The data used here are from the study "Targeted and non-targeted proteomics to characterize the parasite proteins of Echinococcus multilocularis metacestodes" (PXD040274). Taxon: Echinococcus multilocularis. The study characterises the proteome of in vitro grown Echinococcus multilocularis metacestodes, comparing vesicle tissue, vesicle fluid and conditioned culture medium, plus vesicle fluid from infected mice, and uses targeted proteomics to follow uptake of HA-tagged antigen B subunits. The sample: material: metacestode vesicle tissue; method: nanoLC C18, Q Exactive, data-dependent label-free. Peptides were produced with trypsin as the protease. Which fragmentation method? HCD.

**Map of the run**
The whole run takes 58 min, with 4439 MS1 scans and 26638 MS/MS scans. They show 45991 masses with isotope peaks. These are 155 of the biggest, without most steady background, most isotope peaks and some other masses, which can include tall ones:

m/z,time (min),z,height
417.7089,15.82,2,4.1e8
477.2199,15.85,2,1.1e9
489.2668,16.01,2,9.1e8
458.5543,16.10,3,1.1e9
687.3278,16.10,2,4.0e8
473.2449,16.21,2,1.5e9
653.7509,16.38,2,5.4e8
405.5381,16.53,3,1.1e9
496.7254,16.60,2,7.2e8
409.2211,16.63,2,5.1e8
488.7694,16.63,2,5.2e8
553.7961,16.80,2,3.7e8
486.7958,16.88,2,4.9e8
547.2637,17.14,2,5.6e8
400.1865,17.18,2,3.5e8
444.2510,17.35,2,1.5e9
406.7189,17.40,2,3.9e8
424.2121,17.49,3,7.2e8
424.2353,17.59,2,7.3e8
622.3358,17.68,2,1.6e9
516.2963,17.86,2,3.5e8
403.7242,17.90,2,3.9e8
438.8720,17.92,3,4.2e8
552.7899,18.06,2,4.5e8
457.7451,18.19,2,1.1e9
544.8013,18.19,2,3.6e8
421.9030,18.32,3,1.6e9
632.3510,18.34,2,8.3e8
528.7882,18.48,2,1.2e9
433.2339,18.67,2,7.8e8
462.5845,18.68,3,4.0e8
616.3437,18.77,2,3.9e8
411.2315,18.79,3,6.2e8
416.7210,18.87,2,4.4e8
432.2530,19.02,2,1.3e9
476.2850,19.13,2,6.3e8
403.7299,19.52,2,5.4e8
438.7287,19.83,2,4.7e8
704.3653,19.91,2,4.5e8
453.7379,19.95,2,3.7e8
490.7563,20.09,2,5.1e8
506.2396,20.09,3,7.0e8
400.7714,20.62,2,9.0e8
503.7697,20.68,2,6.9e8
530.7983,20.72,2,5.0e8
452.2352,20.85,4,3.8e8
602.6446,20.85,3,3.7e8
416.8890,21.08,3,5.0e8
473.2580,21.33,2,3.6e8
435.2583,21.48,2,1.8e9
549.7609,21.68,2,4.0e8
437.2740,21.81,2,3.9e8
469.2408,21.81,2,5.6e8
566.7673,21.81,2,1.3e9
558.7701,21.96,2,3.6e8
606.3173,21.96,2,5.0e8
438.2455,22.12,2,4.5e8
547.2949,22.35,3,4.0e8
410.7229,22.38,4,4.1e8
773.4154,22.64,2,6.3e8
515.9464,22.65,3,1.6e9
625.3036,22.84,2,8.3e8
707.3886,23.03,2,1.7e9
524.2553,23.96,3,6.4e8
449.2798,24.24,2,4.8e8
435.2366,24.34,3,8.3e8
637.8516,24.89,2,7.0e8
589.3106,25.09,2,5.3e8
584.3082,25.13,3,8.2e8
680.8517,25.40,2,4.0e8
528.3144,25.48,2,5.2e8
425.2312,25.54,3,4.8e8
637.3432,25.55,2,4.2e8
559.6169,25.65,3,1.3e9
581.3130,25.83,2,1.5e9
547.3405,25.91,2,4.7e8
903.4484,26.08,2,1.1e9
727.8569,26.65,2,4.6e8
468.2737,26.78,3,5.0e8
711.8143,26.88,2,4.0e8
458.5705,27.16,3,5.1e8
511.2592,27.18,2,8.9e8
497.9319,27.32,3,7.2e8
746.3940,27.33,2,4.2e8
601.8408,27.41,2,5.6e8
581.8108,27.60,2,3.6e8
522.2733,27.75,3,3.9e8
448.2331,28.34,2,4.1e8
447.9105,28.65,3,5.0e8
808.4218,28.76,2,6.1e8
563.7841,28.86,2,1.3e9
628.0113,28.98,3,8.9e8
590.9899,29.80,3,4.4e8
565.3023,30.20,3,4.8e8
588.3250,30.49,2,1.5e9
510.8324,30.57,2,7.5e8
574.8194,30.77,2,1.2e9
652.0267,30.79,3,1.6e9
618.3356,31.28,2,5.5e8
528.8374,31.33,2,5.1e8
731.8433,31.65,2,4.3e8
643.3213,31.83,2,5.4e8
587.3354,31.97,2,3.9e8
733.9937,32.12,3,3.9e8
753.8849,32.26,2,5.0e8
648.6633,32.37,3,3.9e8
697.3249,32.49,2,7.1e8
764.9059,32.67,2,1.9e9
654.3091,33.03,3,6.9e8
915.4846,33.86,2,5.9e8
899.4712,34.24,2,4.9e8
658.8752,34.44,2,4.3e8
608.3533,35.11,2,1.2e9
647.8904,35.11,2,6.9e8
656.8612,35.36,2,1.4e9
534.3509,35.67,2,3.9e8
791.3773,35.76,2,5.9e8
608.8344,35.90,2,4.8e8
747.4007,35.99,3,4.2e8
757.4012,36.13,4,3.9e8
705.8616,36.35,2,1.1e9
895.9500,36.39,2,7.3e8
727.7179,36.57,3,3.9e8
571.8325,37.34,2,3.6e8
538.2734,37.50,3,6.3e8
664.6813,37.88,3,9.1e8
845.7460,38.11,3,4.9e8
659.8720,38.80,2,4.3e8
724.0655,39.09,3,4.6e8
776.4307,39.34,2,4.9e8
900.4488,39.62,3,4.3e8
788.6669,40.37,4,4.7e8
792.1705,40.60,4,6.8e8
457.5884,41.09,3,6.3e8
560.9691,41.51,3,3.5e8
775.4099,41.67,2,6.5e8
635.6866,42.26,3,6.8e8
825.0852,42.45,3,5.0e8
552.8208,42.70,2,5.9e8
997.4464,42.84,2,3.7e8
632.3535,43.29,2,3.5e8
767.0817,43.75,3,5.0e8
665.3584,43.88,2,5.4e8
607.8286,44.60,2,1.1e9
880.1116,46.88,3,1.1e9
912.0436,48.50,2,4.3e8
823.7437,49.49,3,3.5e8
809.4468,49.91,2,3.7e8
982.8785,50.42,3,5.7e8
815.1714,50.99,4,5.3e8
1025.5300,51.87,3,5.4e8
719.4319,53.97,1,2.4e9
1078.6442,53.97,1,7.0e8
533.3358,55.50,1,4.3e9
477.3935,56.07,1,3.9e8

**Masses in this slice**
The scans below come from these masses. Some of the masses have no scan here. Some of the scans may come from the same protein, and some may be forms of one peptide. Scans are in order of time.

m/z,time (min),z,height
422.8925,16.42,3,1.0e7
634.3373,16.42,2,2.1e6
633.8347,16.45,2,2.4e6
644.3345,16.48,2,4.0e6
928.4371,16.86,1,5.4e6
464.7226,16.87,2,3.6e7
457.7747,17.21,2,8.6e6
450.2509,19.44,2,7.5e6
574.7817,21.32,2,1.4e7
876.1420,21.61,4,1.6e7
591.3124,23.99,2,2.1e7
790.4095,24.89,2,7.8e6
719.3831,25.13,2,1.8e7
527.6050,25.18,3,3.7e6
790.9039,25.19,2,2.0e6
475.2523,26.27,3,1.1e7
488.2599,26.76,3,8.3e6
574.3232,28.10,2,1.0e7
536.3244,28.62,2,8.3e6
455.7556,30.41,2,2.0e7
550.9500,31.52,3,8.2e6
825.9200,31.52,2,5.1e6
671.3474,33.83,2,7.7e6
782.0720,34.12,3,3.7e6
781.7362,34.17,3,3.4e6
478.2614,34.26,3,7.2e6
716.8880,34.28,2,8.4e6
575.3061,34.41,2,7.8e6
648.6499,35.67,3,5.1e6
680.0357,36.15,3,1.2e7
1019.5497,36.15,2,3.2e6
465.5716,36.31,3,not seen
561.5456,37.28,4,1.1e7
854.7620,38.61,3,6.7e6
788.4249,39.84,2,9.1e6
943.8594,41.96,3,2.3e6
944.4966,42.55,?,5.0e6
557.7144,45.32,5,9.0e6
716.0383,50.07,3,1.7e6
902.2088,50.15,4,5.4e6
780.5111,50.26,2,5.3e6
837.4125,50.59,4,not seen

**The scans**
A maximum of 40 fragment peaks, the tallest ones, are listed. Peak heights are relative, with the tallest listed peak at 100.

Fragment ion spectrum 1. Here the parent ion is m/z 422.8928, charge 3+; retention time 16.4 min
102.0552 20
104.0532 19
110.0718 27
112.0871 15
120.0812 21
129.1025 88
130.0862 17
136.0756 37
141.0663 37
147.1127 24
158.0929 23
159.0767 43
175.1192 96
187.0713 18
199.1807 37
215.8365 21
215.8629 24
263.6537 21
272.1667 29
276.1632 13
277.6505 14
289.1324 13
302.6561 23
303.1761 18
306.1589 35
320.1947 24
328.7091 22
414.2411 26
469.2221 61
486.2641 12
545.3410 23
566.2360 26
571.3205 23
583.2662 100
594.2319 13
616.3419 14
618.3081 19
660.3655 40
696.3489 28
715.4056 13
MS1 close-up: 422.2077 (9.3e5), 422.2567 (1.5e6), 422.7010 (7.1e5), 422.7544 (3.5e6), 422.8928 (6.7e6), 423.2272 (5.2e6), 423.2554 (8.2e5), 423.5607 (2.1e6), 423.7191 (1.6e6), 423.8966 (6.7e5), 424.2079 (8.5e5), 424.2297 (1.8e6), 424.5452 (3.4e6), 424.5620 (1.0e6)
Best hit: KKNEALNYMR
Est. probability: 0.99
From: Expressed protein (EmuJ_000302000, A0A068XT61)
Fragment annotation:
y4	583.2662
y1	175.1192
b2++	129.1025
y3	469.2221
imm Y	136.0756
y2	306.1589
y5	696.3489
y4-NH3	566.2360
b5	571.3205
y1-NH3	158.0929
imm E	102.0552
imm M	104.0532
imm R-NH3	112.0871
b5-NH3++	277.6505
y2-NH3	289.1324

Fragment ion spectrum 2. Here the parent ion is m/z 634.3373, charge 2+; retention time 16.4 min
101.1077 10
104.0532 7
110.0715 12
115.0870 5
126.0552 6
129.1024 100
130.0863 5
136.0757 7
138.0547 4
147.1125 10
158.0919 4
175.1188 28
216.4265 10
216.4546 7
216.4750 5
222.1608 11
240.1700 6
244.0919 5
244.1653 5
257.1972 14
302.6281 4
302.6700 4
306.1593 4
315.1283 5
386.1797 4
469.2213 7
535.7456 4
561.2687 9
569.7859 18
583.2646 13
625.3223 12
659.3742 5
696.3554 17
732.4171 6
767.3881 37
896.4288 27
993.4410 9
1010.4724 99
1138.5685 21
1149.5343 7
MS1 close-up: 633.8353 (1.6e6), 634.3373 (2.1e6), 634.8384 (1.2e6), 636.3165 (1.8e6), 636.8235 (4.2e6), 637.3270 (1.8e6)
Best hit: KKNEALNYMR picked at isotope +1
Est. probability: 0.99
From: Expressed protein (EmuJ_000302000, A0A068XT61)
Fragment annotation:
y8	1010.4724
y6	767.3881
y1	175.1188
y7	896.4288
y9	1138.5685
y9++	569.7859
y5	696.3554
b2	257.1972
y4	583.2646
precursor-NH3++	625.3223
a1	101.1077
y8-NH3	993.4410
y9-NH3++	561.2687
imm Y	136.0757
y3	469.2213
imm M	104.0532
b2-NH3	240.1700
NE internal	244.0919
NEA internal	315.1283
y1-NH3	158.0919
y2	306.1593

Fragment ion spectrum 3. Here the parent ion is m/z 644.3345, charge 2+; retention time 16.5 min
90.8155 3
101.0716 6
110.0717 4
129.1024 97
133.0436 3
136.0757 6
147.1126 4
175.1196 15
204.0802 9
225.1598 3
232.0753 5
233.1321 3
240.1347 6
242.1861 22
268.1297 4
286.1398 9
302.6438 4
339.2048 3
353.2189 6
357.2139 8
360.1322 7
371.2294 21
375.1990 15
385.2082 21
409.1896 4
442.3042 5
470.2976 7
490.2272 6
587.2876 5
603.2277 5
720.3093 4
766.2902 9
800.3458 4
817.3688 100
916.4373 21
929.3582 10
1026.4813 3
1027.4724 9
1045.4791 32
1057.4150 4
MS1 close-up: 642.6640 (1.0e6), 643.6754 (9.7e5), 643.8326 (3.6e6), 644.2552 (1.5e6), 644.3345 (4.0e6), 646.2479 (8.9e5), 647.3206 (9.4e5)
Best hit: LKEVPTEDAER picked at isotope +1
Est. probability: 0.99
From: Rabb and c (EmuJ_000173300, A0A087W0D6)
Fragment annotation:
y7	817.3688
y9	1045.4791
b2	242.1861
y8	916.4373
b3	371.2294
y1	175.1196
y3	375.1990
y9-H2O	1027.4724
KEV internal	357.2139
b4	470.2976
y4	490.2272
b3-H2O	353.2189
a4	442.3042
y10++	587.2876
y7++	409.1896
y6	720.3093
y7-NH3	800.3458
b2-NH3	225.1598
KEV-H2O internal	339.2048

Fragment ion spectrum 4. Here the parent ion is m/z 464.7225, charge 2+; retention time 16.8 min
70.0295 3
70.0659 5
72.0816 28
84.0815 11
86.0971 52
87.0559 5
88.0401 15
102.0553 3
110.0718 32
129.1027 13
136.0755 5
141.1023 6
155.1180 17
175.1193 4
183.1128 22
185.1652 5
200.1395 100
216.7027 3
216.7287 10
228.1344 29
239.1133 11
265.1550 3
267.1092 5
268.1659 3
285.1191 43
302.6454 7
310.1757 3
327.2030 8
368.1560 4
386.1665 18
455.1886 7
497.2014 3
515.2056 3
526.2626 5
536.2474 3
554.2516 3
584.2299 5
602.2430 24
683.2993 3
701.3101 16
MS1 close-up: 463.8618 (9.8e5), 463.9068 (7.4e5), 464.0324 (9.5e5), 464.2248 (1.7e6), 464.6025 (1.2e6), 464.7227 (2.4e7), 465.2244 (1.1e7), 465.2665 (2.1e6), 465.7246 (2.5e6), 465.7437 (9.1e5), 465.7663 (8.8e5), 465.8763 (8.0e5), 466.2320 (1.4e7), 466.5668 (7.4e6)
Best hit: NLVSETHE
Est. probability: 0.99
From: Receptor expression-enhancing protein (EmuJ_001073400, A0A068YER4)
Fragment annotation:
a2	200.1395
imm L/I	86.0971
y2	285.1191
imm H	110.0718
b2	228.1344
imm V	72.0816
y5	602.2430
y3	386.1665
y6	701.3101
TH internal	239.1133
b3	327.2030
SETH internal	455.1886
a1	87.0559
y2-H2O	267.1092
y5-H2O	584.2299
y3-H2O	368.1560
y4	515.2056
b3-NH3	310.1757
y6-H2O	683.2993
y4-H2O	497.2014
imm E	102.0553

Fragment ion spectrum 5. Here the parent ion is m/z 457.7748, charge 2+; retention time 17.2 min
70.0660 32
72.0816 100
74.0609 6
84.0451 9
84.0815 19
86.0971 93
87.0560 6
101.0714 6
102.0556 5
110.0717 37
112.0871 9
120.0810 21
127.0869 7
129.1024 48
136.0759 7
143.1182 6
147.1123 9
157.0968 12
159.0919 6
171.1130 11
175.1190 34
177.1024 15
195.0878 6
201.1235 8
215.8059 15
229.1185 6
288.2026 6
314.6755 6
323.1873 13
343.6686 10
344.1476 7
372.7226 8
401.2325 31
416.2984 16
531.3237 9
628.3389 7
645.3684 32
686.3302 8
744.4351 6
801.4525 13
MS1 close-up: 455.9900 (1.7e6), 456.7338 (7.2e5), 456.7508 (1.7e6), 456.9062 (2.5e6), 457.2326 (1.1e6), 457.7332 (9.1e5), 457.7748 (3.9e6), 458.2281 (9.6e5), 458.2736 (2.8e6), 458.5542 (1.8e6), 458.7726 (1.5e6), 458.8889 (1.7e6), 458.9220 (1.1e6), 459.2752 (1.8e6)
Best hit: LGVNDKLR
Est. probability: 0.99
From: Clathrin coat assembly protein ap 1 (EmuJ_000044900, A0A087VWU2)
Fragment annotation:
imm V	72.0816
imm L/I	86.0971
GV-CO internal	129.1024
y1	175.1190
y5	645.3684
y7++	401.2325
imm K-NH3	84.0815
y3	416.2984
y7	801.4525
y5++	323.1873
GV internal	157.0968
b2	171.1130
y4	531.3237
imm R-NH3	112.0871
y6++	372.7226
y5-NH3	628.3389
y5-NH3++	314.6755
imm N	87.0560
y6	744.4351
a2	143.1182
y2	288.2026

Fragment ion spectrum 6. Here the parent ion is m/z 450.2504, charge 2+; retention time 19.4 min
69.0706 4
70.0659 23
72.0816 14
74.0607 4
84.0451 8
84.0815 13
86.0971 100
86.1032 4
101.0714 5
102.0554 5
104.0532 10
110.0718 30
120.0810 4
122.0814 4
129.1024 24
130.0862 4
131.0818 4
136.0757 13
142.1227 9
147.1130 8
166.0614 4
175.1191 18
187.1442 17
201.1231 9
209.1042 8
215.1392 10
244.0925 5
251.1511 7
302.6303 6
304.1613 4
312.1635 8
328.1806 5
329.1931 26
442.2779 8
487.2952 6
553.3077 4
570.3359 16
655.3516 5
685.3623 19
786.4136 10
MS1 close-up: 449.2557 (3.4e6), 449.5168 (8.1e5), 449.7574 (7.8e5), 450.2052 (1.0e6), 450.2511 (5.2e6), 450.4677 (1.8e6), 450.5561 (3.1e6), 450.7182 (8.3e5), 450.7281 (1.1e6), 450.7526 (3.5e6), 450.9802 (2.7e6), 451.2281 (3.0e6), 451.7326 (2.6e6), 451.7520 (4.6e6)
Best hit: ITDQLPGR
Est. probability: 0.99
From: Rabb and c (EmuJ_000173300, A0A087W0D6)
Fragment annotation:
imm L/I	86.0971
y3	329.1931
imm P	70.0659
y6	685.3623
y1	175.1191
a2	187.1442
y5	570.3359
y7	786.4136
b2	215.1392
y3-NH3	312.1635
y4	442.2779
imm Q-NH3	84.0451
DQ internal	244.0925
imm Q	101.0714
imm T	74.0607

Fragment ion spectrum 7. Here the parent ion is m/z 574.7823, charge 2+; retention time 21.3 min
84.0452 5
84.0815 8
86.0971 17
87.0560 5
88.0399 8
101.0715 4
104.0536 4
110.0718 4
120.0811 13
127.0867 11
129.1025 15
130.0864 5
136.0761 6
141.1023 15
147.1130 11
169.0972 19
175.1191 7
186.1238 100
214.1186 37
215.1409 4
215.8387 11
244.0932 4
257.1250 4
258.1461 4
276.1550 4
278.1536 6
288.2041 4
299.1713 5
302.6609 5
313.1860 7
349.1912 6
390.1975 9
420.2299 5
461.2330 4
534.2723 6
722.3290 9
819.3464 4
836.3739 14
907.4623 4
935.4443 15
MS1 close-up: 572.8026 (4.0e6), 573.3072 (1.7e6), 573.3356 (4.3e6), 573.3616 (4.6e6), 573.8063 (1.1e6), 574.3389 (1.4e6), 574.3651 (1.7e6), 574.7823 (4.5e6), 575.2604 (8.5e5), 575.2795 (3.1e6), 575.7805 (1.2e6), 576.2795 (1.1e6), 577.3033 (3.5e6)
Best hit: NVVNGMNAAMK
Est. probability: 0.99
From: Expressed protein (EmuJ_000302000, A0A068XT61)
Fragment annotation:
a2	186.1238
b2	214.1186
y9	935.4443
y1-H2O	129.1025
y8	836.3739
y1	147.1130
y7	722.3290
imm K-NH3	84.0815
b3	313.1860
y5	534.2723
y2	278.1536
y3	349.1912
a1	87.0560
y1-NH3	130.0864
y4	420.2299
y8-NH3	819.3464
NAA internal	257.1250
imm M	104.0536

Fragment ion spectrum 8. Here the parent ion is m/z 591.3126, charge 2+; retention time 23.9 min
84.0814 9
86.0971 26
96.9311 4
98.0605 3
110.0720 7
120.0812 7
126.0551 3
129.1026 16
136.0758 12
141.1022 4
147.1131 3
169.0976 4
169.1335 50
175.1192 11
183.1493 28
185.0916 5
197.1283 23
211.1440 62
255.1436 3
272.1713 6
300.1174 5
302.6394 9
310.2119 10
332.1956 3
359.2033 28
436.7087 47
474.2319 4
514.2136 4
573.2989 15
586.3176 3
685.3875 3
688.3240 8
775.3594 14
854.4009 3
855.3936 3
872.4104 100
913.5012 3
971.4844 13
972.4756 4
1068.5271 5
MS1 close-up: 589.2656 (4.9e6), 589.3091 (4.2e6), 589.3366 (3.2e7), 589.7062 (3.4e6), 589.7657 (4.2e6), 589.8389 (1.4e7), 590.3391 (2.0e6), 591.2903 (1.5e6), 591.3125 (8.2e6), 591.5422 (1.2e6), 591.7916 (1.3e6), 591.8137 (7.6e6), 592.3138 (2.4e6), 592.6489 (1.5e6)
Best hit: IPVPSDVDSPR
Est. probability: 0.99
From: Clathrin coat assembly protein ap 1 (EmuJ_000044900, A0A087VWU2)
Fragment annotation:
y8	872.4104
b2	211.1440
PV-CO internal	169.1335
y8++	436.7087
a2	183.1493
y3	359.2033
imm L/I	86.0971
PV internal	197.1283
y5	573.2989
y7	775.3594
y9	971.4844
y1	175.1192
b3	310.2119
y6	688.3240
y2	272.1713
y10	1068.5271
PS internal	185.0916
PSD internal	300.1174
PSDVD internal	514.2136
y4	474.2319
y8-H2O	854.4009
y2-NH3	255.1436

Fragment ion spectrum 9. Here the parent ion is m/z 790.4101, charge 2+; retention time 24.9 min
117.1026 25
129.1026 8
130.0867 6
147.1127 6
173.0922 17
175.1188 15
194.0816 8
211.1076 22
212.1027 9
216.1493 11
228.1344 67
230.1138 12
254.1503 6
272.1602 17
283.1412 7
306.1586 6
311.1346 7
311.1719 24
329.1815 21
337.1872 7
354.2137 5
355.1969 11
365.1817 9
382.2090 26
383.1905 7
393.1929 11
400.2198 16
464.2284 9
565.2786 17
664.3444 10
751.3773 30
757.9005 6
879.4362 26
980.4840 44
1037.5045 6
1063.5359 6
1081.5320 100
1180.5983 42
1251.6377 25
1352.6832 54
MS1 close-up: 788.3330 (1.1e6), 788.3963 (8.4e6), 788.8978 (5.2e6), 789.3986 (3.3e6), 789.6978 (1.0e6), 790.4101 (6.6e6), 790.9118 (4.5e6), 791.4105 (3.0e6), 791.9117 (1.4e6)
Best hit: VQTAVTTQSVTASMR
Est. probability: 0.99
From: Expressed protein (EmuJ_000302000, A0A068XT61)
Fragment annotation:
y10	1081.5320
b2	228.1344
y13	1352.6832
y9	980.4840
y11	1180.5983
y7	751.3773
b4-H2O	382.2090
y8	879.4362
y12	1251.6377
b3-H2O	311.1719
b2-NH3	211.1076
b3	329.1815
y5	565.2786
TA internal	173.0922
TAV internal	272.1602
b4	400.2198
y1	175.1188
QT internal	230.1138
y3	393.1929
y6	664.3444
y4	464.2284
QT-H2O internal	212.1027
b4-NH3	383.1905
TAV-H2O internal	254.1503
y2	306.1586

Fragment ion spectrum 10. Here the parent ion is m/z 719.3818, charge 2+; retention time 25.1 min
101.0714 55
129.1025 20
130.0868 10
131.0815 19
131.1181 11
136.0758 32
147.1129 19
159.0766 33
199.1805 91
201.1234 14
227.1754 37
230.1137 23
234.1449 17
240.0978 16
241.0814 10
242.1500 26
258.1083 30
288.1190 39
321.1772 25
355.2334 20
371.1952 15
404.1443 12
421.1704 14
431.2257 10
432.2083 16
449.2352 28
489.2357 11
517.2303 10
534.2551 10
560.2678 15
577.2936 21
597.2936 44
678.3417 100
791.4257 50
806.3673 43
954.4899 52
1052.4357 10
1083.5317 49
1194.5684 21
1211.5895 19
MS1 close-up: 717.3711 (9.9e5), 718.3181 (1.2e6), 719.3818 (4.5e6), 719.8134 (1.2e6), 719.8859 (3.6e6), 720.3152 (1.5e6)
Best hit: ILQEYITQQSSK
Est. probability: 0.99
From: Clathrin coat assembly protein ap 1 (EmuJ_000044900, A0A087VWU2)
Fragment annotation:
y6	678.3417
a2	199.1805
imm Q	101.0714
y8	954.4899
y7	791.4257
y9	1083.5317
y10-H2O++	597.2936
b2	227.1754
imm Y	136.0758
QE internal	258.1083
y4	449.2352
LQ internal	242.1500
y3	321.1772
TQ internal	230.1137
y5	577.2936
y10-NH3	1194.5684
y1-H2O	129.1025
b3	355.2334
y1	147.1129
y10	1211.5895
y2	234.1449
QE-H2O internal	240.0978
y4-NH3	432.2083
y5-NH3	560.2678
LQE internal	371.1952
QEY internal	421.1704
y4-H2O	431.2257
LQEY internal	534.2551
y1-NH3	130.0868

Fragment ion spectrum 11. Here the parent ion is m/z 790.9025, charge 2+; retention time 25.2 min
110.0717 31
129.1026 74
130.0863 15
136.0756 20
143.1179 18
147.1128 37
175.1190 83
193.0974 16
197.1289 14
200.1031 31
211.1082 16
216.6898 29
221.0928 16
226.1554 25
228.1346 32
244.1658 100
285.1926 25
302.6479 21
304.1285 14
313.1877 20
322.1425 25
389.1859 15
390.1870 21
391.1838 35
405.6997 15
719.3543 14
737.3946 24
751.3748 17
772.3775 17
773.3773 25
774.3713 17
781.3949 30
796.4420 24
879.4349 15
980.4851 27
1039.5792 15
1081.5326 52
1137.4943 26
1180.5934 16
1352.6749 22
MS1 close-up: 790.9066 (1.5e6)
Best hit: VQTAVTTQSVTASMR picked at isotope +1
Est. probability: 0.85
Alternatives: something unlisted (0.15)
From: Expressed protein (EmuJ_000302000, A0A068XT61)
Fragment annotation:
y1	175.1190
y10	1081.5326
b2	228.1346
precursor-H2O++	781.3949
y9	980.4851
y13	1352.6749
y7	751.3748
y11	1180.5934
b2-NH3	211.1082
y8	879.4349

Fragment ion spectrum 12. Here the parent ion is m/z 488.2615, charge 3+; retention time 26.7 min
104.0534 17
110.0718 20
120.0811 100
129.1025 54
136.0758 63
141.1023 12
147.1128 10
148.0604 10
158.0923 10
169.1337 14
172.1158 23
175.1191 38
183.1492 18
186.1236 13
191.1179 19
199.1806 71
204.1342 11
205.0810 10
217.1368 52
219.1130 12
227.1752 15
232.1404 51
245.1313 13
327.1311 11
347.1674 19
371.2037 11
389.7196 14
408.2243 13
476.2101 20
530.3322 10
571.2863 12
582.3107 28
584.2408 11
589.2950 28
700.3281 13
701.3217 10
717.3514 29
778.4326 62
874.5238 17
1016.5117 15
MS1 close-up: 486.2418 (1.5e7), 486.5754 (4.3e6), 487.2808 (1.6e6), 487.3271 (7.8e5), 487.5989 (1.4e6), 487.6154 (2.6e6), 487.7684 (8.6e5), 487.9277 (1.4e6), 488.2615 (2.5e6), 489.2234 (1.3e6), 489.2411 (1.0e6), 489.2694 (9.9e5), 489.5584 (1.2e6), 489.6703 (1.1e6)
Best hit: MINDPLPVNGVHR picked at isotope +1
Est. probability: 0.70
Alternatives: something unlisted (0.30)
From: Estradiol 17 beta dehydrogenase 12 (EmuJ_000284400, A0A068Y1W2), if the peptide is right
Fragment annotation:
y7	778.4326
a2	217.1368
y1	175.1191
y5	582.3107
imm H	110.0718
imm M	104.0534
y7++	389.7196
b2	245.1313
NDP internal	327.1311
y1-NH3	158.0923

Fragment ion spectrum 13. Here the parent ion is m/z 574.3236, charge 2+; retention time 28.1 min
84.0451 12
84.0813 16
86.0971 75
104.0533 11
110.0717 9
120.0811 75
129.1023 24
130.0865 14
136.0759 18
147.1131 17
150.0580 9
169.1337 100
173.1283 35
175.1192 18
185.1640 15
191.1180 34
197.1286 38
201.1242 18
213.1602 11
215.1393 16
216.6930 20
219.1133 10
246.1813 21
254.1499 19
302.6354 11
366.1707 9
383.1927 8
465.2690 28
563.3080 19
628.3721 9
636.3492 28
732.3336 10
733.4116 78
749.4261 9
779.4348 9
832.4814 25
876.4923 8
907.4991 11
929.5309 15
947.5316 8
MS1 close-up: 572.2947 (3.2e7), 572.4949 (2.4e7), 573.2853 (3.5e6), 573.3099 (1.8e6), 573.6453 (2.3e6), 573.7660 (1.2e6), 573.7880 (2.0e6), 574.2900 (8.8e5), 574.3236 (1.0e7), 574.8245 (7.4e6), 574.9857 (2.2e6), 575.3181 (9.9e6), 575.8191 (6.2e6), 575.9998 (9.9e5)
Best hit: TVAPTSVAFVR
Est. probability: 0.90
From: Dynein intermediate chain (A0A068Y7Y7)
Fragment annotation:
imm F	120.0811
a2	173.1283
y9-H2O++	465.2690
b3-H2O	254.1499
b2	201.1242
y1	175.1192
y9-H2O	929.5309
y7	779.4348
y9	947.5316
y8	876.4923

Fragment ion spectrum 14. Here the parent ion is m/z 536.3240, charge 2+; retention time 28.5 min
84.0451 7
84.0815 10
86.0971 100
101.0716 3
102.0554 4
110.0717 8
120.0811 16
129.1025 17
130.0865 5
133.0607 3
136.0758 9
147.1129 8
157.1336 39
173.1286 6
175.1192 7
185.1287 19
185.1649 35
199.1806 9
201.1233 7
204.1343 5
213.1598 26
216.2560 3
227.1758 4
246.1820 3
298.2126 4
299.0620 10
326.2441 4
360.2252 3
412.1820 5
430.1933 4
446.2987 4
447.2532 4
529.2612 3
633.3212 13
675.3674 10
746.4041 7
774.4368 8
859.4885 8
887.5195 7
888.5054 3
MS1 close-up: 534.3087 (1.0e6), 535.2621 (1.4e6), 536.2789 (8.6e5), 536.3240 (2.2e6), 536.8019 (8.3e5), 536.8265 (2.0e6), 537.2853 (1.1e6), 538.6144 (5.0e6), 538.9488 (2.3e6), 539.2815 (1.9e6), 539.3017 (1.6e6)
Best hit: IVLLGESGVGK
Est. probability: 0.99
From: Rabb and c (EmuJ_000173300, A0A087W0D6)
Fragment annotation:
imm L/I	86.0971
a2	185.1649
b2	213.1598
y1-H2O	129.1025
y7	633.3212
imm K-NH3	84.0815
LL-CO internal	199.1806
y1	147.1129
y9	859.4885
y8	746.4041
imm E-H2O	84.0451
y2	204.1343
y1-NH3	130.0865
b3	326.2441
y5	447.2532
imm E	102.0554
LL internal	227.1758
y4	360.2252

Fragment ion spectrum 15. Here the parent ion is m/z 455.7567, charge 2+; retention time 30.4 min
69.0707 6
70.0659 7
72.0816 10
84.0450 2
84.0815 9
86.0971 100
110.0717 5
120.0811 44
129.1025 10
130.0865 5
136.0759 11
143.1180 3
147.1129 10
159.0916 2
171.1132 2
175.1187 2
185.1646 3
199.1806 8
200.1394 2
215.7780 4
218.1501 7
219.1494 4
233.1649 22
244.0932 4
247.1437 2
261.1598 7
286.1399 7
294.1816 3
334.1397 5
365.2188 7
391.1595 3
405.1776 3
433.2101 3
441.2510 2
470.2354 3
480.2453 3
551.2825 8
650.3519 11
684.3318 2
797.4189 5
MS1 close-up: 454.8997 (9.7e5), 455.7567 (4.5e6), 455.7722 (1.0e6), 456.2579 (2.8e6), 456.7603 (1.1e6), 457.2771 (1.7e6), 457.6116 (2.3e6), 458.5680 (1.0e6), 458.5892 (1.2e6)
Best hit: IFVADFAK
Est. probability: 0.99
From: Estradiol 17 beta dehydrogenase 12 (EmuJ_000284400, A0A068Y1W2)
Fragment annotation:
imm L/I	86.0971
imm F	120.0811
a2	233.1649
y6	650.3519
y1	147.1129
y1-H2O	129.1025
imm V	72.0816
imm K-NH3	84.0815
y5	551.2825
y3	365.2188
b2	261.1598
VAD internal	286.1399
y2	218.1501
ADF internal	334.1397
y7	797.4189
y1-NH3	130.0865
FV-CO internal	219.1494
ADFA internal	405.1776
FVAD internal	433.2101
y4	480.2453
VA-CO internal	143.1180
FV internal	247.1437
VA internal	171.1132
y2-H2O	200.1394

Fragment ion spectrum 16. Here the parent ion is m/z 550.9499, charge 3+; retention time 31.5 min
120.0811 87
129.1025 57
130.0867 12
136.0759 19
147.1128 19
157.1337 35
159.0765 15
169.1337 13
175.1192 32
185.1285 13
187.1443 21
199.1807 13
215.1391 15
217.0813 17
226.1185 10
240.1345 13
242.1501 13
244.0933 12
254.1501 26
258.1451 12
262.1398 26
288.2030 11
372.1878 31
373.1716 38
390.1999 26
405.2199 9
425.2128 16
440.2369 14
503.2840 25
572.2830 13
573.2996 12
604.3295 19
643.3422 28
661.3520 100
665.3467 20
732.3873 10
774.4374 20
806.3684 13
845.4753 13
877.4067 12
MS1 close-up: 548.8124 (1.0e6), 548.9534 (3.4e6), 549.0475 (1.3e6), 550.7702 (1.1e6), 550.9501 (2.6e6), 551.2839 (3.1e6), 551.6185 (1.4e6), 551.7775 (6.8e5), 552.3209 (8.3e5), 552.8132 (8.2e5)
Best hit: EKNAFTDALGTIQDK
Est. probability: 0.99
From: Receptor expression-enhancing protein (EmuJ_001073400, A0A068YER4)
Fragment annotation:
y6	661.3520
imm F	120.0811
y1-H2O	129.1025
y3-NH3	373.1716
AL-CO internal	157.1337
b3	372.1878
y6-H2O	643.3422
y2	262.1398
y3	390.1999
y4	503.2840
TI-CO internal	187.1443
y7	774.4374
y1	147.1128
y5	604.3295
TD internal	217.0813
b4-H2O	425.2128
GT internal	159.0765
TI internal	215.1391
b7	806.3684
b2-H2O	240.1345
b5-H2O	572.2830
y8	845.4753
AL internal	185.1285
IQ internal	242.1501
y1-NH3	130.0867
b2	258.1451
b8	877.4067
QD internal	244.0933

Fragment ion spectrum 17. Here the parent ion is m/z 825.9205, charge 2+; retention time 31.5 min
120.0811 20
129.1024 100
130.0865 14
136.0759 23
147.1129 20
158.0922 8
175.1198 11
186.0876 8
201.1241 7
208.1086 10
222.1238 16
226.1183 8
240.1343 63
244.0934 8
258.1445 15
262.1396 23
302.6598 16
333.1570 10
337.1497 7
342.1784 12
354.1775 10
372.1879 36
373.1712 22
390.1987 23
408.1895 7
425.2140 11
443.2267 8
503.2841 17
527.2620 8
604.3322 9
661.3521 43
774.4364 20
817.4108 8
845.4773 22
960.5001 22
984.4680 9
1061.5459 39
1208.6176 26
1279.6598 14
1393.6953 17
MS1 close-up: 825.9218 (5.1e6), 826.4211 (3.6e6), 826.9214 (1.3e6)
Same neutral mass as scan 16, in a different charge state and at about the same time. Shared peaks include that scan's y1, y2, y3, y4, y5, y6, y7 and y8.
Best hit: EKNAFTDALGTIQDK
Est. probability: 0.99
From: Receptor expression-enhancing protein (EmuJ_001073400, A0A068YER4)
Fragment annotation:
y1-H2O	129.1024
b2-H2O	240.1343
y6	661.3521
y10	1061.5459
b3	372.1879
y11	1208.6176
y3	390.1987
y2	262.1396
y3-NH3	373.1712
y8	845.4773
y9	960.5001
y1	147.1129
imm F	120.0811
y7	774.4364
y4	503.2841
y13	1393.6953
b2	258.1445
y1-NH3	130.0865
y12	1279.6598
b4-H2O	425.2140
NAF internal	333.1570
b3-H2O	354.1775
y5	604.3322
QD internal	244.0934
b4	443.2267
precursor-NH3++	817.4108
NA-CO internal	158.0922
NA internal	186.0876

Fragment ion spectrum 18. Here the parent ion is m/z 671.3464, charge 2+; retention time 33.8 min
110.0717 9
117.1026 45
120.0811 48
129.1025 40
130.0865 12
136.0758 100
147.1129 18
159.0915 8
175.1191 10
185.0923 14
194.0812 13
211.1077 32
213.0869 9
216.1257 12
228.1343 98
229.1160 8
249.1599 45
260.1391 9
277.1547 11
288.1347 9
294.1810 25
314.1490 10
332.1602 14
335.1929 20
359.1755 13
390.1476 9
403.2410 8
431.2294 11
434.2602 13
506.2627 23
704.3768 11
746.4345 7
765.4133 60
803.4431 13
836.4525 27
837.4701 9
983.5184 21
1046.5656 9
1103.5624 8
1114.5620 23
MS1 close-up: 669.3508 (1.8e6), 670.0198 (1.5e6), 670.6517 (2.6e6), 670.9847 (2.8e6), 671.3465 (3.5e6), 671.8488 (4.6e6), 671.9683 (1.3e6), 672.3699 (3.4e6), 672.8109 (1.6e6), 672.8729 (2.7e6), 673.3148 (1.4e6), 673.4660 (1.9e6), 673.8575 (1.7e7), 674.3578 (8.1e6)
Best hit: VQMFAPSFVSTK
Est. probability: 0.99
From: Estradiol 17 beta dehydrogenase 12 (EmuJ_000284400, A0A068Y1W2)
Fragment annotation:
b2	228.1343
y7	765.4133
imm F	120.0811
y1-H2O	129.1025
b2-NH3	211.1077
y8	836.4525
y10	1114.5620
y9	983.5184
y3	335.1929
y1	147.1129
PSF internal	332.1602
PS internal	185.0923
y4	434.2602
b3	359.1755
y1-NH3	130.0865
PSFV internal	431.2294
PSF-H2O internal	314.1490

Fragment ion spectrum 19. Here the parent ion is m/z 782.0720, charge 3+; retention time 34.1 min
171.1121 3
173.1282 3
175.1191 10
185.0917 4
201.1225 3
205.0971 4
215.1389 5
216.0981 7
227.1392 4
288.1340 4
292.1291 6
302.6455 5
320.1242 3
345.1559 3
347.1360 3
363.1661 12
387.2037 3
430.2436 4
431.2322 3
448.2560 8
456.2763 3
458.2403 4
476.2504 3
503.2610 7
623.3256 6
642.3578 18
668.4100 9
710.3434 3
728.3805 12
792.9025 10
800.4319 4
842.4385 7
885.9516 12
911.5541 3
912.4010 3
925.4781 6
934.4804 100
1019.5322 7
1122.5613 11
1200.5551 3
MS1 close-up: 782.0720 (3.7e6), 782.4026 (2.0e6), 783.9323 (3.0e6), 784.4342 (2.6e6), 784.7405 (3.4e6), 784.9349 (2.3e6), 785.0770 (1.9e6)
Best hit: ASFGLPSVEGDTAAESRPPISVR picked at isotope +1
Est. probability: 0.99
From: Clathrin coat assembly protein ap 1 (EmuJ_000044900, A0A087VWU2)
Fragment annotation:
y18++	934.4804
y12++	642.3578
b4	363.1661
y17++	885.9516
y14++	728.3805
y15++	792.9025
y1	175.1191
y6	668.4100
a5	448.2560
y16++	842.4385
y20++	1019.5322
y18-H2O++	925.4781
SFG internal	292.1291
b3-H2O	288.1340
FG internal	205.0971
b5-H2O	458.2403
PS internal	185.0917
b4-H2O	345.1559
b5	476.2504
IS internal	201.1225
IS-CO internal	173.1282
GL internal	171.1121
y8++	456.2763

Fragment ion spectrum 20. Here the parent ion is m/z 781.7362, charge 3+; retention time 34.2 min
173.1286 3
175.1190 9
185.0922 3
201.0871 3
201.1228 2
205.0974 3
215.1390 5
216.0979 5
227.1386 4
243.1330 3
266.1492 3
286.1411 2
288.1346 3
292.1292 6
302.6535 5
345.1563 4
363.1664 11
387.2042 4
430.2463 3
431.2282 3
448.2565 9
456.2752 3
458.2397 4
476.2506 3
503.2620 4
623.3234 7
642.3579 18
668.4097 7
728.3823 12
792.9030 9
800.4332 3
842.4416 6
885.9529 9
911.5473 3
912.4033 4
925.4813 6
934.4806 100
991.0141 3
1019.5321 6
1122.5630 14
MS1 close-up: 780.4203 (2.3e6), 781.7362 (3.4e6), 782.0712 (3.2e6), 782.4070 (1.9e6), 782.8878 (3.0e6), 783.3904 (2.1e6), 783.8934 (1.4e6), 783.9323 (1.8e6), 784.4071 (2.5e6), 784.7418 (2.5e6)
Best hit: ASFGLPSVEGDTAAESRPPISVR
Est. probability: 0.99
From: Clathrin coat assembly protein ap 1 (EmuJ_000044900, A0A087VWU2)
Fragment annotation:
y18++	934.4806
y12++	642.3579
y14++	728.3823
b4	363.1664
y17++	885.9529
y15++	792.9030
a5	448.2565
y1	175.1190
y6	668.4097
y20++	1019.5321
y16++	842.4416
SFG internal	292.1292
y18-H2O++	925.4813
b5-H2O	458.2397
b4-H2O	345.1563
PS internal	185.0922
y8	911.5473
y8++	456.2752
b3-H2O	288.1346
IS-CO internal	173.1286
b5	476.2506
FG internal	205.0974
AE internal	201.0871
y19++	991.0141
VEG internal	286.1411
IS internal	201.1228

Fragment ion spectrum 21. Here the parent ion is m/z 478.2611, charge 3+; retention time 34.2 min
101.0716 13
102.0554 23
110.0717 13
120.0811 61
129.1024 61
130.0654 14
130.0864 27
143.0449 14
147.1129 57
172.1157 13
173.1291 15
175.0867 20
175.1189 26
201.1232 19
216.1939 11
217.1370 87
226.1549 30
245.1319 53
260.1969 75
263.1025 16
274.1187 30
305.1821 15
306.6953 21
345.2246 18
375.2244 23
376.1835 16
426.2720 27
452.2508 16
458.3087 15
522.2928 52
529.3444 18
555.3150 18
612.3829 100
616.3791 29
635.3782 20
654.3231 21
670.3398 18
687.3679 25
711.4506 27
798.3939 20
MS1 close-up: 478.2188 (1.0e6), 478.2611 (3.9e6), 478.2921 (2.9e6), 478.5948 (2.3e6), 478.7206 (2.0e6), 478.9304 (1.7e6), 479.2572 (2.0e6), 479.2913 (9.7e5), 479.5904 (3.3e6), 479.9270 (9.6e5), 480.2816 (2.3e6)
Best hit: KPSLEDQLFDLK
Est. probability: 0.99
From: Expressed protein (EmuJ_000302000, A0A068XT61)
Fragment annotation:
y2	260.1969
y1-H2O	129.1024
imm F	120.0811
y1	147.1129
y4	522.2928
b2	226.1549
y1-NH3	130.0864
b4	426.2720
imm E	102.0554
y3	375.2244
y5	635.3782
b7	798.3939
b5	555.3150
b6	670.3398
imm Q	101.0716

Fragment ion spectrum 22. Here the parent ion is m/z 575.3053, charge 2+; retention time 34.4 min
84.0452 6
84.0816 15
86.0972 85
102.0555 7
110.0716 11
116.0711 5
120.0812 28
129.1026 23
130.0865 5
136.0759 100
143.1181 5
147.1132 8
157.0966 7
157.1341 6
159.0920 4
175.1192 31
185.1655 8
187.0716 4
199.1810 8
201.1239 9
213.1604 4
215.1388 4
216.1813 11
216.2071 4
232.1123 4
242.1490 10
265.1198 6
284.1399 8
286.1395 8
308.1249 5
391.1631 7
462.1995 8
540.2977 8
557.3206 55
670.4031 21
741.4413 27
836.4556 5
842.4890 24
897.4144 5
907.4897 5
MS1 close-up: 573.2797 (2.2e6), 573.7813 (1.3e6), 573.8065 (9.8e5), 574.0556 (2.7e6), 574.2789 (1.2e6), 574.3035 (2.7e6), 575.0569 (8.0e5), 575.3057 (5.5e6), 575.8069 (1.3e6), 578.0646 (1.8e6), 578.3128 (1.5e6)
Best hit: SGYTALPWVR
Est. probability: 0.99
From: Clathrin coat assembly protein ap 1 (EmuJ_000044900, A0A087VWU2)
Fragment annotation:
imm Y	136.0759
imm L/I	86.0972
y4	557.3206
y1	175.1192
y6	741.4413
y7	842.4890
y5	670.4031
y4-NH3	540.2977
PW internal	284.1399
b5-H2O	462.1995
b4-H2O	391.1631
YT internal	265.1198
b3	308.1249
imm W	159.0920

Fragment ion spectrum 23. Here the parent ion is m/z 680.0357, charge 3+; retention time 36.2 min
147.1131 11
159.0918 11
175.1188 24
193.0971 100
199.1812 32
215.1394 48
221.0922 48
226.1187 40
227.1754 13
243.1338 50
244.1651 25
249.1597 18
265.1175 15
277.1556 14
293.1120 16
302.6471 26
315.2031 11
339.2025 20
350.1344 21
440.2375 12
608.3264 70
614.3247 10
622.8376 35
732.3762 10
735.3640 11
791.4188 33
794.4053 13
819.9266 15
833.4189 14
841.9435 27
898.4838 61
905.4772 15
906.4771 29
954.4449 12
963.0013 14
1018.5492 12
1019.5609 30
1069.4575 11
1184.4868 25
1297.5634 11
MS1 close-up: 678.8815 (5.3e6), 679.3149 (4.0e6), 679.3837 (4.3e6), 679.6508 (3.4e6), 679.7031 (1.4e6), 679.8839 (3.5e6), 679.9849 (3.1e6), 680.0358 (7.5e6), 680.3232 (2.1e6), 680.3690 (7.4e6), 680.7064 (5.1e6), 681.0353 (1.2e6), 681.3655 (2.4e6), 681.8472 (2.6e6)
Best hit: LEITPRPPMAVTNAVSWR
Est. probability: 0.90
From: Clathrin coat assembly protein ap 1 (EmuJ_000044900, A0A087VWU2)
Fragment annotation:
y16++	898.4838
b2	243.1338
a2	215.1394
y14++	791.4188
y15++	841.9435
y1	175.1188
y17++	963.0013
y7	833.4189
imm W	159.0918
y6	732.3762
Further peaks fit a co-eluting peptide: IPQLGLGTFDAPK, 2+, precursor 678.88. Ions: y1 147.1131, y2 244.1651, y3 315.2031, b3 339.2025, y7 735.3640, y9 905.4772, y10 1018.5492

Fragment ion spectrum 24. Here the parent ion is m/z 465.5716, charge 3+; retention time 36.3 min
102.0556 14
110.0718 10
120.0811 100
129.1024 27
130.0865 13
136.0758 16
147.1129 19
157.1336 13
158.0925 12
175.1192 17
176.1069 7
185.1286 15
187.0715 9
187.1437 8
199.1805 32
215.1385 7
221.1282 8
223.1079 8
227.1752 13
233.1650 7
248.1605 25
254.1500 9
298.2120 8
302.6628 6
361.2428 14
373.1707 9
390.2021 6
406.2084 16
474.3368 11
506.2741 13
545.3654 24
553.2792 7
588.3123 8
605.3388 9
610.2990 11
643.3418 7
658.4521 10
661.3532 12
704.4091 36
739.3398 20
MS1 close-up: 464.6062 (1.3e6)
Best hit: NAFTDALGTIQDK picked at isotope +1
Est. probability: 0.85
Alternatives: something unlisted (0.15)
From: Receptor expression-enhancing protein (EmuJ_001073400, A0A068YER4)
Fragment annotation:
imm F	120.0811
y1-H2O	129.1024
y1	147.1129
y1-NH3	130.0865
y6	661.3532
a2	158.0925
y3-NH3	373.1707
y6-H2O	643.3418
y5++	302.6628
y3	390.2021

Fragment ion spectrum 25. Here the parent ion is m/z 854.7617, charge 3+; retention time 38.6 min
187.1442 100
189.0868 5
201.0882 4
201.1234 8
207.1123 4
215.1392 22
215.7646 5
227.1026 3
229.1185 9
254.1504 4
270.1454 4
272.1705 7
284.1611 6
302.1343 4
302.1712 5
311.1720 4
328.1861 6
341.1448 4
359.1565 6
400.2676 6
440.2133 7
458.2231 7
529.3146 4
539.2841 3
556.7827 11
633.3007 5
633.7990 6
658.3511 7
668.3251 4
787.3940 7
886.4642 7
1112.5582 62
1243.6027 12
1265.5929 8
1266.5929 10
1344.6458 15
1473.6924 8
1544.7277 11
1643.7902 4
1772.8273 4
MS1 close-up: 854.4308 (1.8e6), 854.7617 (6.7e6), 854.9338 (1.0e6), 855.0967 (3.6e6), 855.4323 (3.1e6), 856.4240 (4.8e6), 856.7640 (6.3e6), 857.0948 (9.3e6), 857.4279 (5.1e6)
Best hit: none found

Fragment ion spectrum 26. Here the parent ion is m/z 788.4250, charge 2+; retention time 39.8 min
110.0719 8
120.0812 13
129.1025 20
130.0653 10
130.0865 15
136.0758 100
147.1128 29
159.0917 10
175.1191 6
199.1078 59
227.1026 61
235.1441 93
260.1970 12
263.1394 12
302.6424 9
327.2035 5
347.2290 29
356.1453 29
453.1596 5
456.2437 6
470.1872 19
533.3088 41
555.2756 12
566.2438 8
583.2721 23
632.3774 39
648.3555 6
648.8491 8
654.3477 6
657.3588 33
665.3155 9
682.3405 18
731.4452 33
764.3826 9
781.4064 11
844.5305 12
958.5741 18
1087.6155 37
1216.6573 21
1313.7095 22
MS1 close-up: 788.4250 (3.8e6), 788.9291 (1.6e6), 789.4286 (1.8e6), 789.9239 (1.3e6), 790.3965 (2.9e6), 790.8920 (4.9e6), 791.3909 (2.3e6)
Best hit: YVPEENLVVWSIK
Est. probability: 0.99
From: Clathrin coat assembly protein ap 1 (EmuJ_000044900, A0A087VWU2)
Fragment annotation:
imm Y	136.0758
a2	235.1441
PE internal	227.1026
PE-CO internal	199.1078
y4	533.3088
y5	632.3774
y9	1087.6155
y11++	657.3588
y6	731.4452
y3	347.2290
PEE internal	356.1453
y1	147.1128
PEENL internal	583.2721
y11	1313.7095
y10	1216.6573
y1-H2O	129.1025
PEEN internal	470.1872
y8	958.5741
PEENLV internal	682.3405
y1-NH3	130.0865
y7	844.5305
y2	260.1970
b2	263.1394
imm W	159.0917
y11-NH3++	648.8491
ENLV internal	456.2437
y11-H2O++	648.3555
NLV internal	327.2035

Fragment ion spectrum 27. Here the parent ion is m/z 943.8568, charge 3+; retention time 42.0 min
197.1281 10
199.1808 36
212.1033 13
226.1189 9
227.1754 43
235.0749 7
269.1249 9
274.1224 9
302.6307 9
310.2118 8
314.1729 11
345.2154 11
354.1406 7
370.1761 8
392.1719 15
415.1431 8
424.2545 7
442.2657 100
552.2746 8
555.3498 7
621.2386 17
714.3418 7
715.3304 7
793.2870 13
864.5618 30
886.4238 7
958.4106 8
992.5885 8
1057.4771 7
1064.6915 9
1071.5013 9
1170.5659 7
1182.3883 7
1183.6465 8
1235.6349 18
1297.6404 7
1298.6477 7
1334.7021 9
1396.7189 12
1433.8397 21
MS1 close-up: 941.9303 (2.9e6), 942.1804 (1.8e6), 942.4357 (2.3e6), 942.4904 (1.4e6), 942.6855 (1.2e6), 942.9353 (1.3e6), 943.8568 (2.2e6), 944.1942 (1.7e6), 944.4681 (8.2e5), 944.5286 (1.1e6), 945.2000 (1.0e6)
Best hit: LLIGDGKEDLENVPNGTSLPVLLPPTK
Est. probability: 0.90
From: diphthine methyl ester synthase (EmuJ_000439900, A0A068XXL1)
Fragment annotation:
y4	442.2657
b2	227.1754
a2	199.1808
y8	864.5618
y14	1433.8397
PN internal	212.1033
b13	1396.7189
y3	345.2154
VP internal	197.1281
y10	1064.6915
PNG internal	269.1249
LPV internal	310.2118
y5	555.3498
y4-H2O	424.2545
b12 isotope	1298.6477
b12	1297.6404

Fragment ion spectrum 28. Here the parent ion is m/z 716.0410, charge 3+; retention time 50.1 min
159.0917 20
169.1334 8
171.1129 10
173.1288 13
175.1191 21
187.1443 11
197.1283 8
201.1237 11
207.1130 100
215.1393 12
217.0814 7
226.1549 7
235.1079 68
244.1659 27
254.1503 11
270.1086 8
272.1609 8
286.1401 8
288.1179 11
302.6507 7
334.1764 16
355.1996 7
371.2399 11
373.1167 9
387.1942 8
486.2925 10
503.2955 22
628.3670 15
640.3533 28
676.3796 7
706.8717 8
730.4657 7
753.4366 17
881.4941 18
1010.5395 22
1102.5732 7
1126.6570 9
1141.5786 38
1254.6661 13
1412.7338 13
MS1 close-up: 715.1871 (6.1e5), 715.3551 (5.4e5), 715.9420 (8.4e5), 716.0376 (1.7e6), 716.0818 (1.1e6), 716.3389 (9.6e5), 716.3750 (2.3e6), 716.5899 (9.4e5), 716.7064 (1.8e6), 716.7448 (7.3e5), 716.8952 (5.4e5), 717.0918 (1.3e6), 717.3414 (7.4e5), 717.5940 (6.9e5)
Best hit: SFVADTLGTIMEQLHSQLR
Est. probability: 0.99
From: Glypican (EmuJ_000778400, A0A068YD08)
Fragment annotation:
a2	207.1130
b2	235.1079
y9	1141.5786
y5	640.3533
y8	1010.5395
y4	503.2955
y1	175.1191
y7	881.4941
y6	753.4366
b3	334.1764
y10	1254.6661
y12	1412.7338
TL internal	215.1393
ADT internal	288.1179
TLG-H2O internal	254.1503
TL-CO internal	187.1443
VA internal	171.1129
TLG internal	272.1609
VAD internal	286.1401
ADT-H2O internal	270.1086
y12++	706.8717
TL-H2O internal	197.1283
DT internal	217.0814

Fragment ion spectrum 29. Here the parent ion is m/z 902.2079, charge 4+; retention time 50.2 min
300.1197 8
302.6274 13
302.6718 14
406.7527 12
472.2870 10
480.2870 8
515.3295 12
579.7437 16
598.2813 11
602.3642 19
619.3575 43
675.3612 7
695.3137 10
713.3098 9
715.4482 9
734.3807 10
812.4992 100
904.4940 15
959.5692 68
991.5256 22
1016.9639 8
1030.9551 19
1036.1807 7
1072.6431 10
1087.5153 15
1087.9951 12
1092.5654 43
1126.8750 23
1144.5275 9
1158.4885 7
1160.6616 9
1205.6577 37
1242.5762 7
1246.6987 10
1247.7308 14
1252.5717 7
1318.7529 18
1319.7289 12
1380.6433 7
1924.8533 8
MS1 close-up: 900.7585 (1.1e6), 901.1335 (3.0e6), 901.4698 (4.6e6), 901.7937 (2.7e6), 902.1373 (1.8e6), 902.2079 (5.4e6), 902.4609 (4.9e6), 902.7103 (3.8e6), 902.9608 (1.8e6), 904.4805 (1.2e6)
Best hit: LLSGESDVELEREDATYLEHLLTSGIDFPISR picked at isotope +1
Est. probability: 0.90
From: Uncharacterized protein (EmuJ_001097550, A0A068YEM8)
Fragment annotation:
y10	1092.5654
y5	619.3575
y11	1205.6577
y30+++	1126.8750
y9	991.5256
y12	1318.7529
y8	904.4940
y6	734.3807
y4	472.2870

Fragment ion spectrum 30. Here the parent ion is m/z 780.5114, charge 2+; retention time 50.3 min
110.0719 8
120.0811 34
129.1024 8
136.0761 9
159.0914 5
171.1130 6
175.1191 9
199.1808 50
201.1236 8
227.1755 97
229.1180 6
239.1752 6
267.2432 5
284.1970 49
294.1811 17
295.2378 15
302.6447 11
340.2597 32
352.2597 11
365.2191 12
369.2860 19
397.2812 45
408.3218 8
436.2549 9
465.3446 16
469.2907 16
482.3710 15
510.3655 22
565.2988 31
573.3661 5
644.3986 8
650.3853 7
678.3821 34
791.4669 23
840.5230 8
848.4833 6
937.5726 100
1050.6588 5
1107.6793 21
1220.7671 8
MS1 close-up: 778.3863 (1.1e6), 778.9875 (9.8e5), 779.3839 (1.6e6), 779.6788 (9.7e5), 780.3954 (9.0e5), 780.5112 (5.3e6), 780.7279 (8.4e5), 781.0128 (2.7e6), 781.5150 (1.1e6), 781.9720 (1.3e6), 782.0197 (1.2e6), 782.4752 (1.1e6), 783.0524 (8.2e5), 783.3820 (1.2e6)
Best hit: LLLIGLPPVAAEIIK
Est. probability: 0.99
From: SUMO activating enzyme subunit 1 (EmuJ_000844900, A0A068YC56)
Fragment annotation:
y9	937.5726
b2	227.1755
a2	199.1808
LIG internal	284.1970
LLIG internal	397.2812
b3	340.2597
PPVAAE internal	565.2988
b5	510.3655
y11	1107.6793
PPV internal	294.1811
y9++	469.2907
a5	482.3710
GLPP internal	365.2191
PPVAA internal	436.2549
y1-H2O	129.1024
y8	840.5230
y6	644.3986
y12	1220.7671
IG internal	171.1130
y10	1050.6588
y5	573.3661

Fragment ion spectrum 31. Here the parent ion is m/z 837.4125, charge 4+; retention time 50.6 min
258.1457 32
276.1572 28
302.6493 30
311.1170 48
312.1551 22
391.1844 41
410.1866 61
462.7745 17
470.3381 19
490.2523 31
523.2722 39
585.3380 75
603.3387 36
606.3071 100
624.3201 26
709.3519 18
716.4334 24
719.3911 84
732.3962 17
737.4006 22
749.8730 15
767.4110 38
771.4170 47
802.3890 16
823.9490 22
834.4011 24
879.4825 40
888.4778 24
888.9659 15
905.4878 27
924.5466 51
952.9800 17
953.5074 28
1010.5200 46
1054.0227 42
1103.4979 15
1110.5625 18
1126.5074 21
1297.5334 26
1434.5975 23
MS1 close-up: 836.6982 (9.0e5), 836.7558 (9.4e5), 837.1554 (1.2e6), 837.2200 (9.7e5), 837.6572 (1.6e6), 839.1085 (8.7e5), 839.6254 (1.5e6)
Best hit: KENYGLEYELSDEELAC(cam)LESLVTSLERR picked at isotope +1
Est. probability: 0.90
Fragment annotation:
y18++	1054.0227
y13++	767.4110
b2	258.1457
b7	834.4011
y15++	888.4778
y14++	823.9490
b9	1126.5074
y19++	1110.5625

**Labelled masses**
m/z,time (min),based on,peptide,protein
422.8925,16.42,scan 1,KKNEALNYMR,Expressed protein (A0A068XT61)
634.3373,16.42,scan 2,KKNEALNYMR picked at isotope +1,Expressed protein (A0A068XT61)
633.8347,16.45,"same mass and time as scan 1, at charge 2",KKNEALNYMR,Expressed protein (A0A068XT61)
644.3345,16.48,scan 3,LKEVPTEDAER picked at isotope +1,Rabb and c (A0A087W0D6)
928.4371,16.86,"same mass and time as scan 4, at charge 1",NLVSETHE,Receptor expression-enhancing protein (A0A068YER4)
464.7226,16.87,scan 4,NLVSETHE,Receptor expression-enhancing protein (A0A068YER4)
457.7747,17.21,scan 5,LGVNDKLR,Clathrin coat assembly protein ap 1 (A0A087VWU2)
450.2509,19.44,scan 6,ITDQLPGR,Rabb and c (A0A087W0D6)
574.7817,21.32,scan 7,NVVNGMNAAMK,Expressed protein (A0A068XT61)
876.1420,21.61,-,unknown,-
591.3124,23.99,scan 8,IPVPSDVDSPR,Clathrin coat assembly protein ap 1 (A0A087VWU2)
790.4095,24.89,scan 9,VQTAVTTQSVTASMR,Expressed protein (A0A068XT61)
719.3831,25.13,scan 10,ILQEYITQQSSK,Clathrin coat assembly protein ap 1 (A0A087VWU2)
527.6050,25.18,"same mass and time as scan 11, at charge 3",VQTAVTTQSVTASMR picked at isotope +1,Expressed protein (A0A068XT61)
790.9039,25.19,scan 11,VQTAVTTQSVTASMR picked at isotope +1,Expressed protein (A0A068XT61)
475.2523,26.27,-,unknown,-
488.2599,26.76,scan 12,MINDPLPVNGVHR picked at isotope +1 (uncertain),"Estradiol 17 beta dehydrogenase 12 (A0A068Y1W2), if the peptide is right"
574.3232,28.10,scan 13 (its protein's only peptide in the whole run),TVAPTSVAFVR,Dynein intermediate chain (A0A068Y7Y7) (rests on one peptide)
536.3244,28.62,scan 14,IVLLGESGVGK,Rabb and c (A0A087W0D6)
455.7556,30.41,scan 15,IFVADFAK,Estradiol 17 beta dehydrogenase 12 (A0A068Y1W2)
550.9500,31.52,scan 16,EKNAFTDALGTIQDK,Receptor expression-enhancing protein (A0A068YER4)
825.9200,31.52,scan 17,EKNAFTDALGTIQDK,Receptor expression-enhancing protein (A0A068YER4)
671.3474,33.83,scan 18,VQMFAPSFVSTK,Estradiol 17 beta dehydrogenase 12 (A0A068Y1W2)
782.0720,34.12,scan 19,ASFGLPSVEGDTAAESRPPISVR picked at isotope +1,Clathrin coat assembly protein ap 1 (A0A087VWU2)
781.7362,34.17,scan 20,ASFGLPSVEGDTAAESRPPISVR,Clathrin coat assembly protein ap 1 (A0A087VWU2)
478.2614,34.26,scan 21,KPSLEDQLFDLK,Expressed protein (A0A068XT61)
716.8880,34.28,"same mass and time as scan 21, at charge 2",KPSLEDQLFDLK,Expressed protein (A0A068XT61)
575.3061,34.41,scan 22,SGYTALPWVR,Clathrin coat assembly protein ap 1 (A0A087VWU2)
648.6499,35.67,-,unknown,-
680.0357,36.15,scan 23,LEITPRPPMAVTNAVSWR,Clathrin coat assembly protein ap 1 (A0A087VWU2)
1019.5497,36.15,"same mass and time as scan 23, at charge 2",LEITPRPPMAVTNAVSWR,Clathrin coat assembly protein ap 1 (A0A087VWU2)
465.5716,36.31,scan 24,NAFTDALGTIQDK picked at isotope +1,Receptor expression-enhancing protein (A0A068YER4)
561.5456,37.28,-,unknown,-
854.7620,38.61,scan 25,unknown,-
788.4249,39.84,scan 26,YVPEENLVVWSIK,Clathrin coat assembly protein ap 1 (A0A087VWU2)
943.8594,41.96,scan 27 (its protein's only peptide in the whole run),LLIGDGKEDLENVPNGTSLPVLLPPTK,diphthine methyl ester synthase (A0A068XXL1) (rests on one peptide)
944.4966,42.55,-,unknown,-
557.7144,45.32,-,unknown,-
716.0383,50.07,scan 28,SFVADTLGTIMEQLHSQLR,Glypican (A0A068YD08)
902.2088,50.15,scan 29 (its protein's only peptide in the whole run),LLSGESDVELEREDATYLEHLLTSGIDFPISR picked at isotope +1,Uncharacterized protein (A0A068YEM8) (rests on one peptide)
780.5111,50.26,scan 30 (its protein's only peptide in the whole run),LLLIGLPPVAAEIIK,SUMO activating enzyme subunit 1 (A0A068YC56) (rests on one peptide)
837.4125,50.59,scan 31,KENYGLEYELSDEELAC(cam)LESLVTSLERR picked at isotope +1,-

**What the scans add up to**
- Scans 1, 2, 7, 9, 11 and 21: 4 peptides of Expressed protein (EmuJ_000302000, A0A068XT61). These scans cover residues 7-18, 64-73 and 85-110 of its 206 residues.
- Scans 3, 6 and 14: 3 peptides of Rabb and c (EmuJ_000173300, A0A087W0D6). These scans cover residues 67-77, 185-195 and 252-259 of its 278 residues.
- Scans 4, 16, 17 and 24: 3 peptides of Receptor expression-enhancing protein (EmuJ_001073400, A0A068YER4). These scans cover residues 17-31 and 190-197 of its 197 residues.
- Scans 5, 8, 10, 19, 20, 22, 23 and 26: 7 peptides of Clathrin coat assembly protein ap 1 (EmuJ_000044900, A0A087VWU2). These scans cover residues 130-159, 211-218, 314-324, 334-346, 358-380 and 402-411 of its 424 residues.
- Scans 15 and 18: 2 peptides of Estradiol 17 beta dehydrogenase 12 (EmuJ_000284400, A0A068Y1W2). These scans cover residues 95-102 and 227-238 of its 312 residues. Scan 12 may belong here too.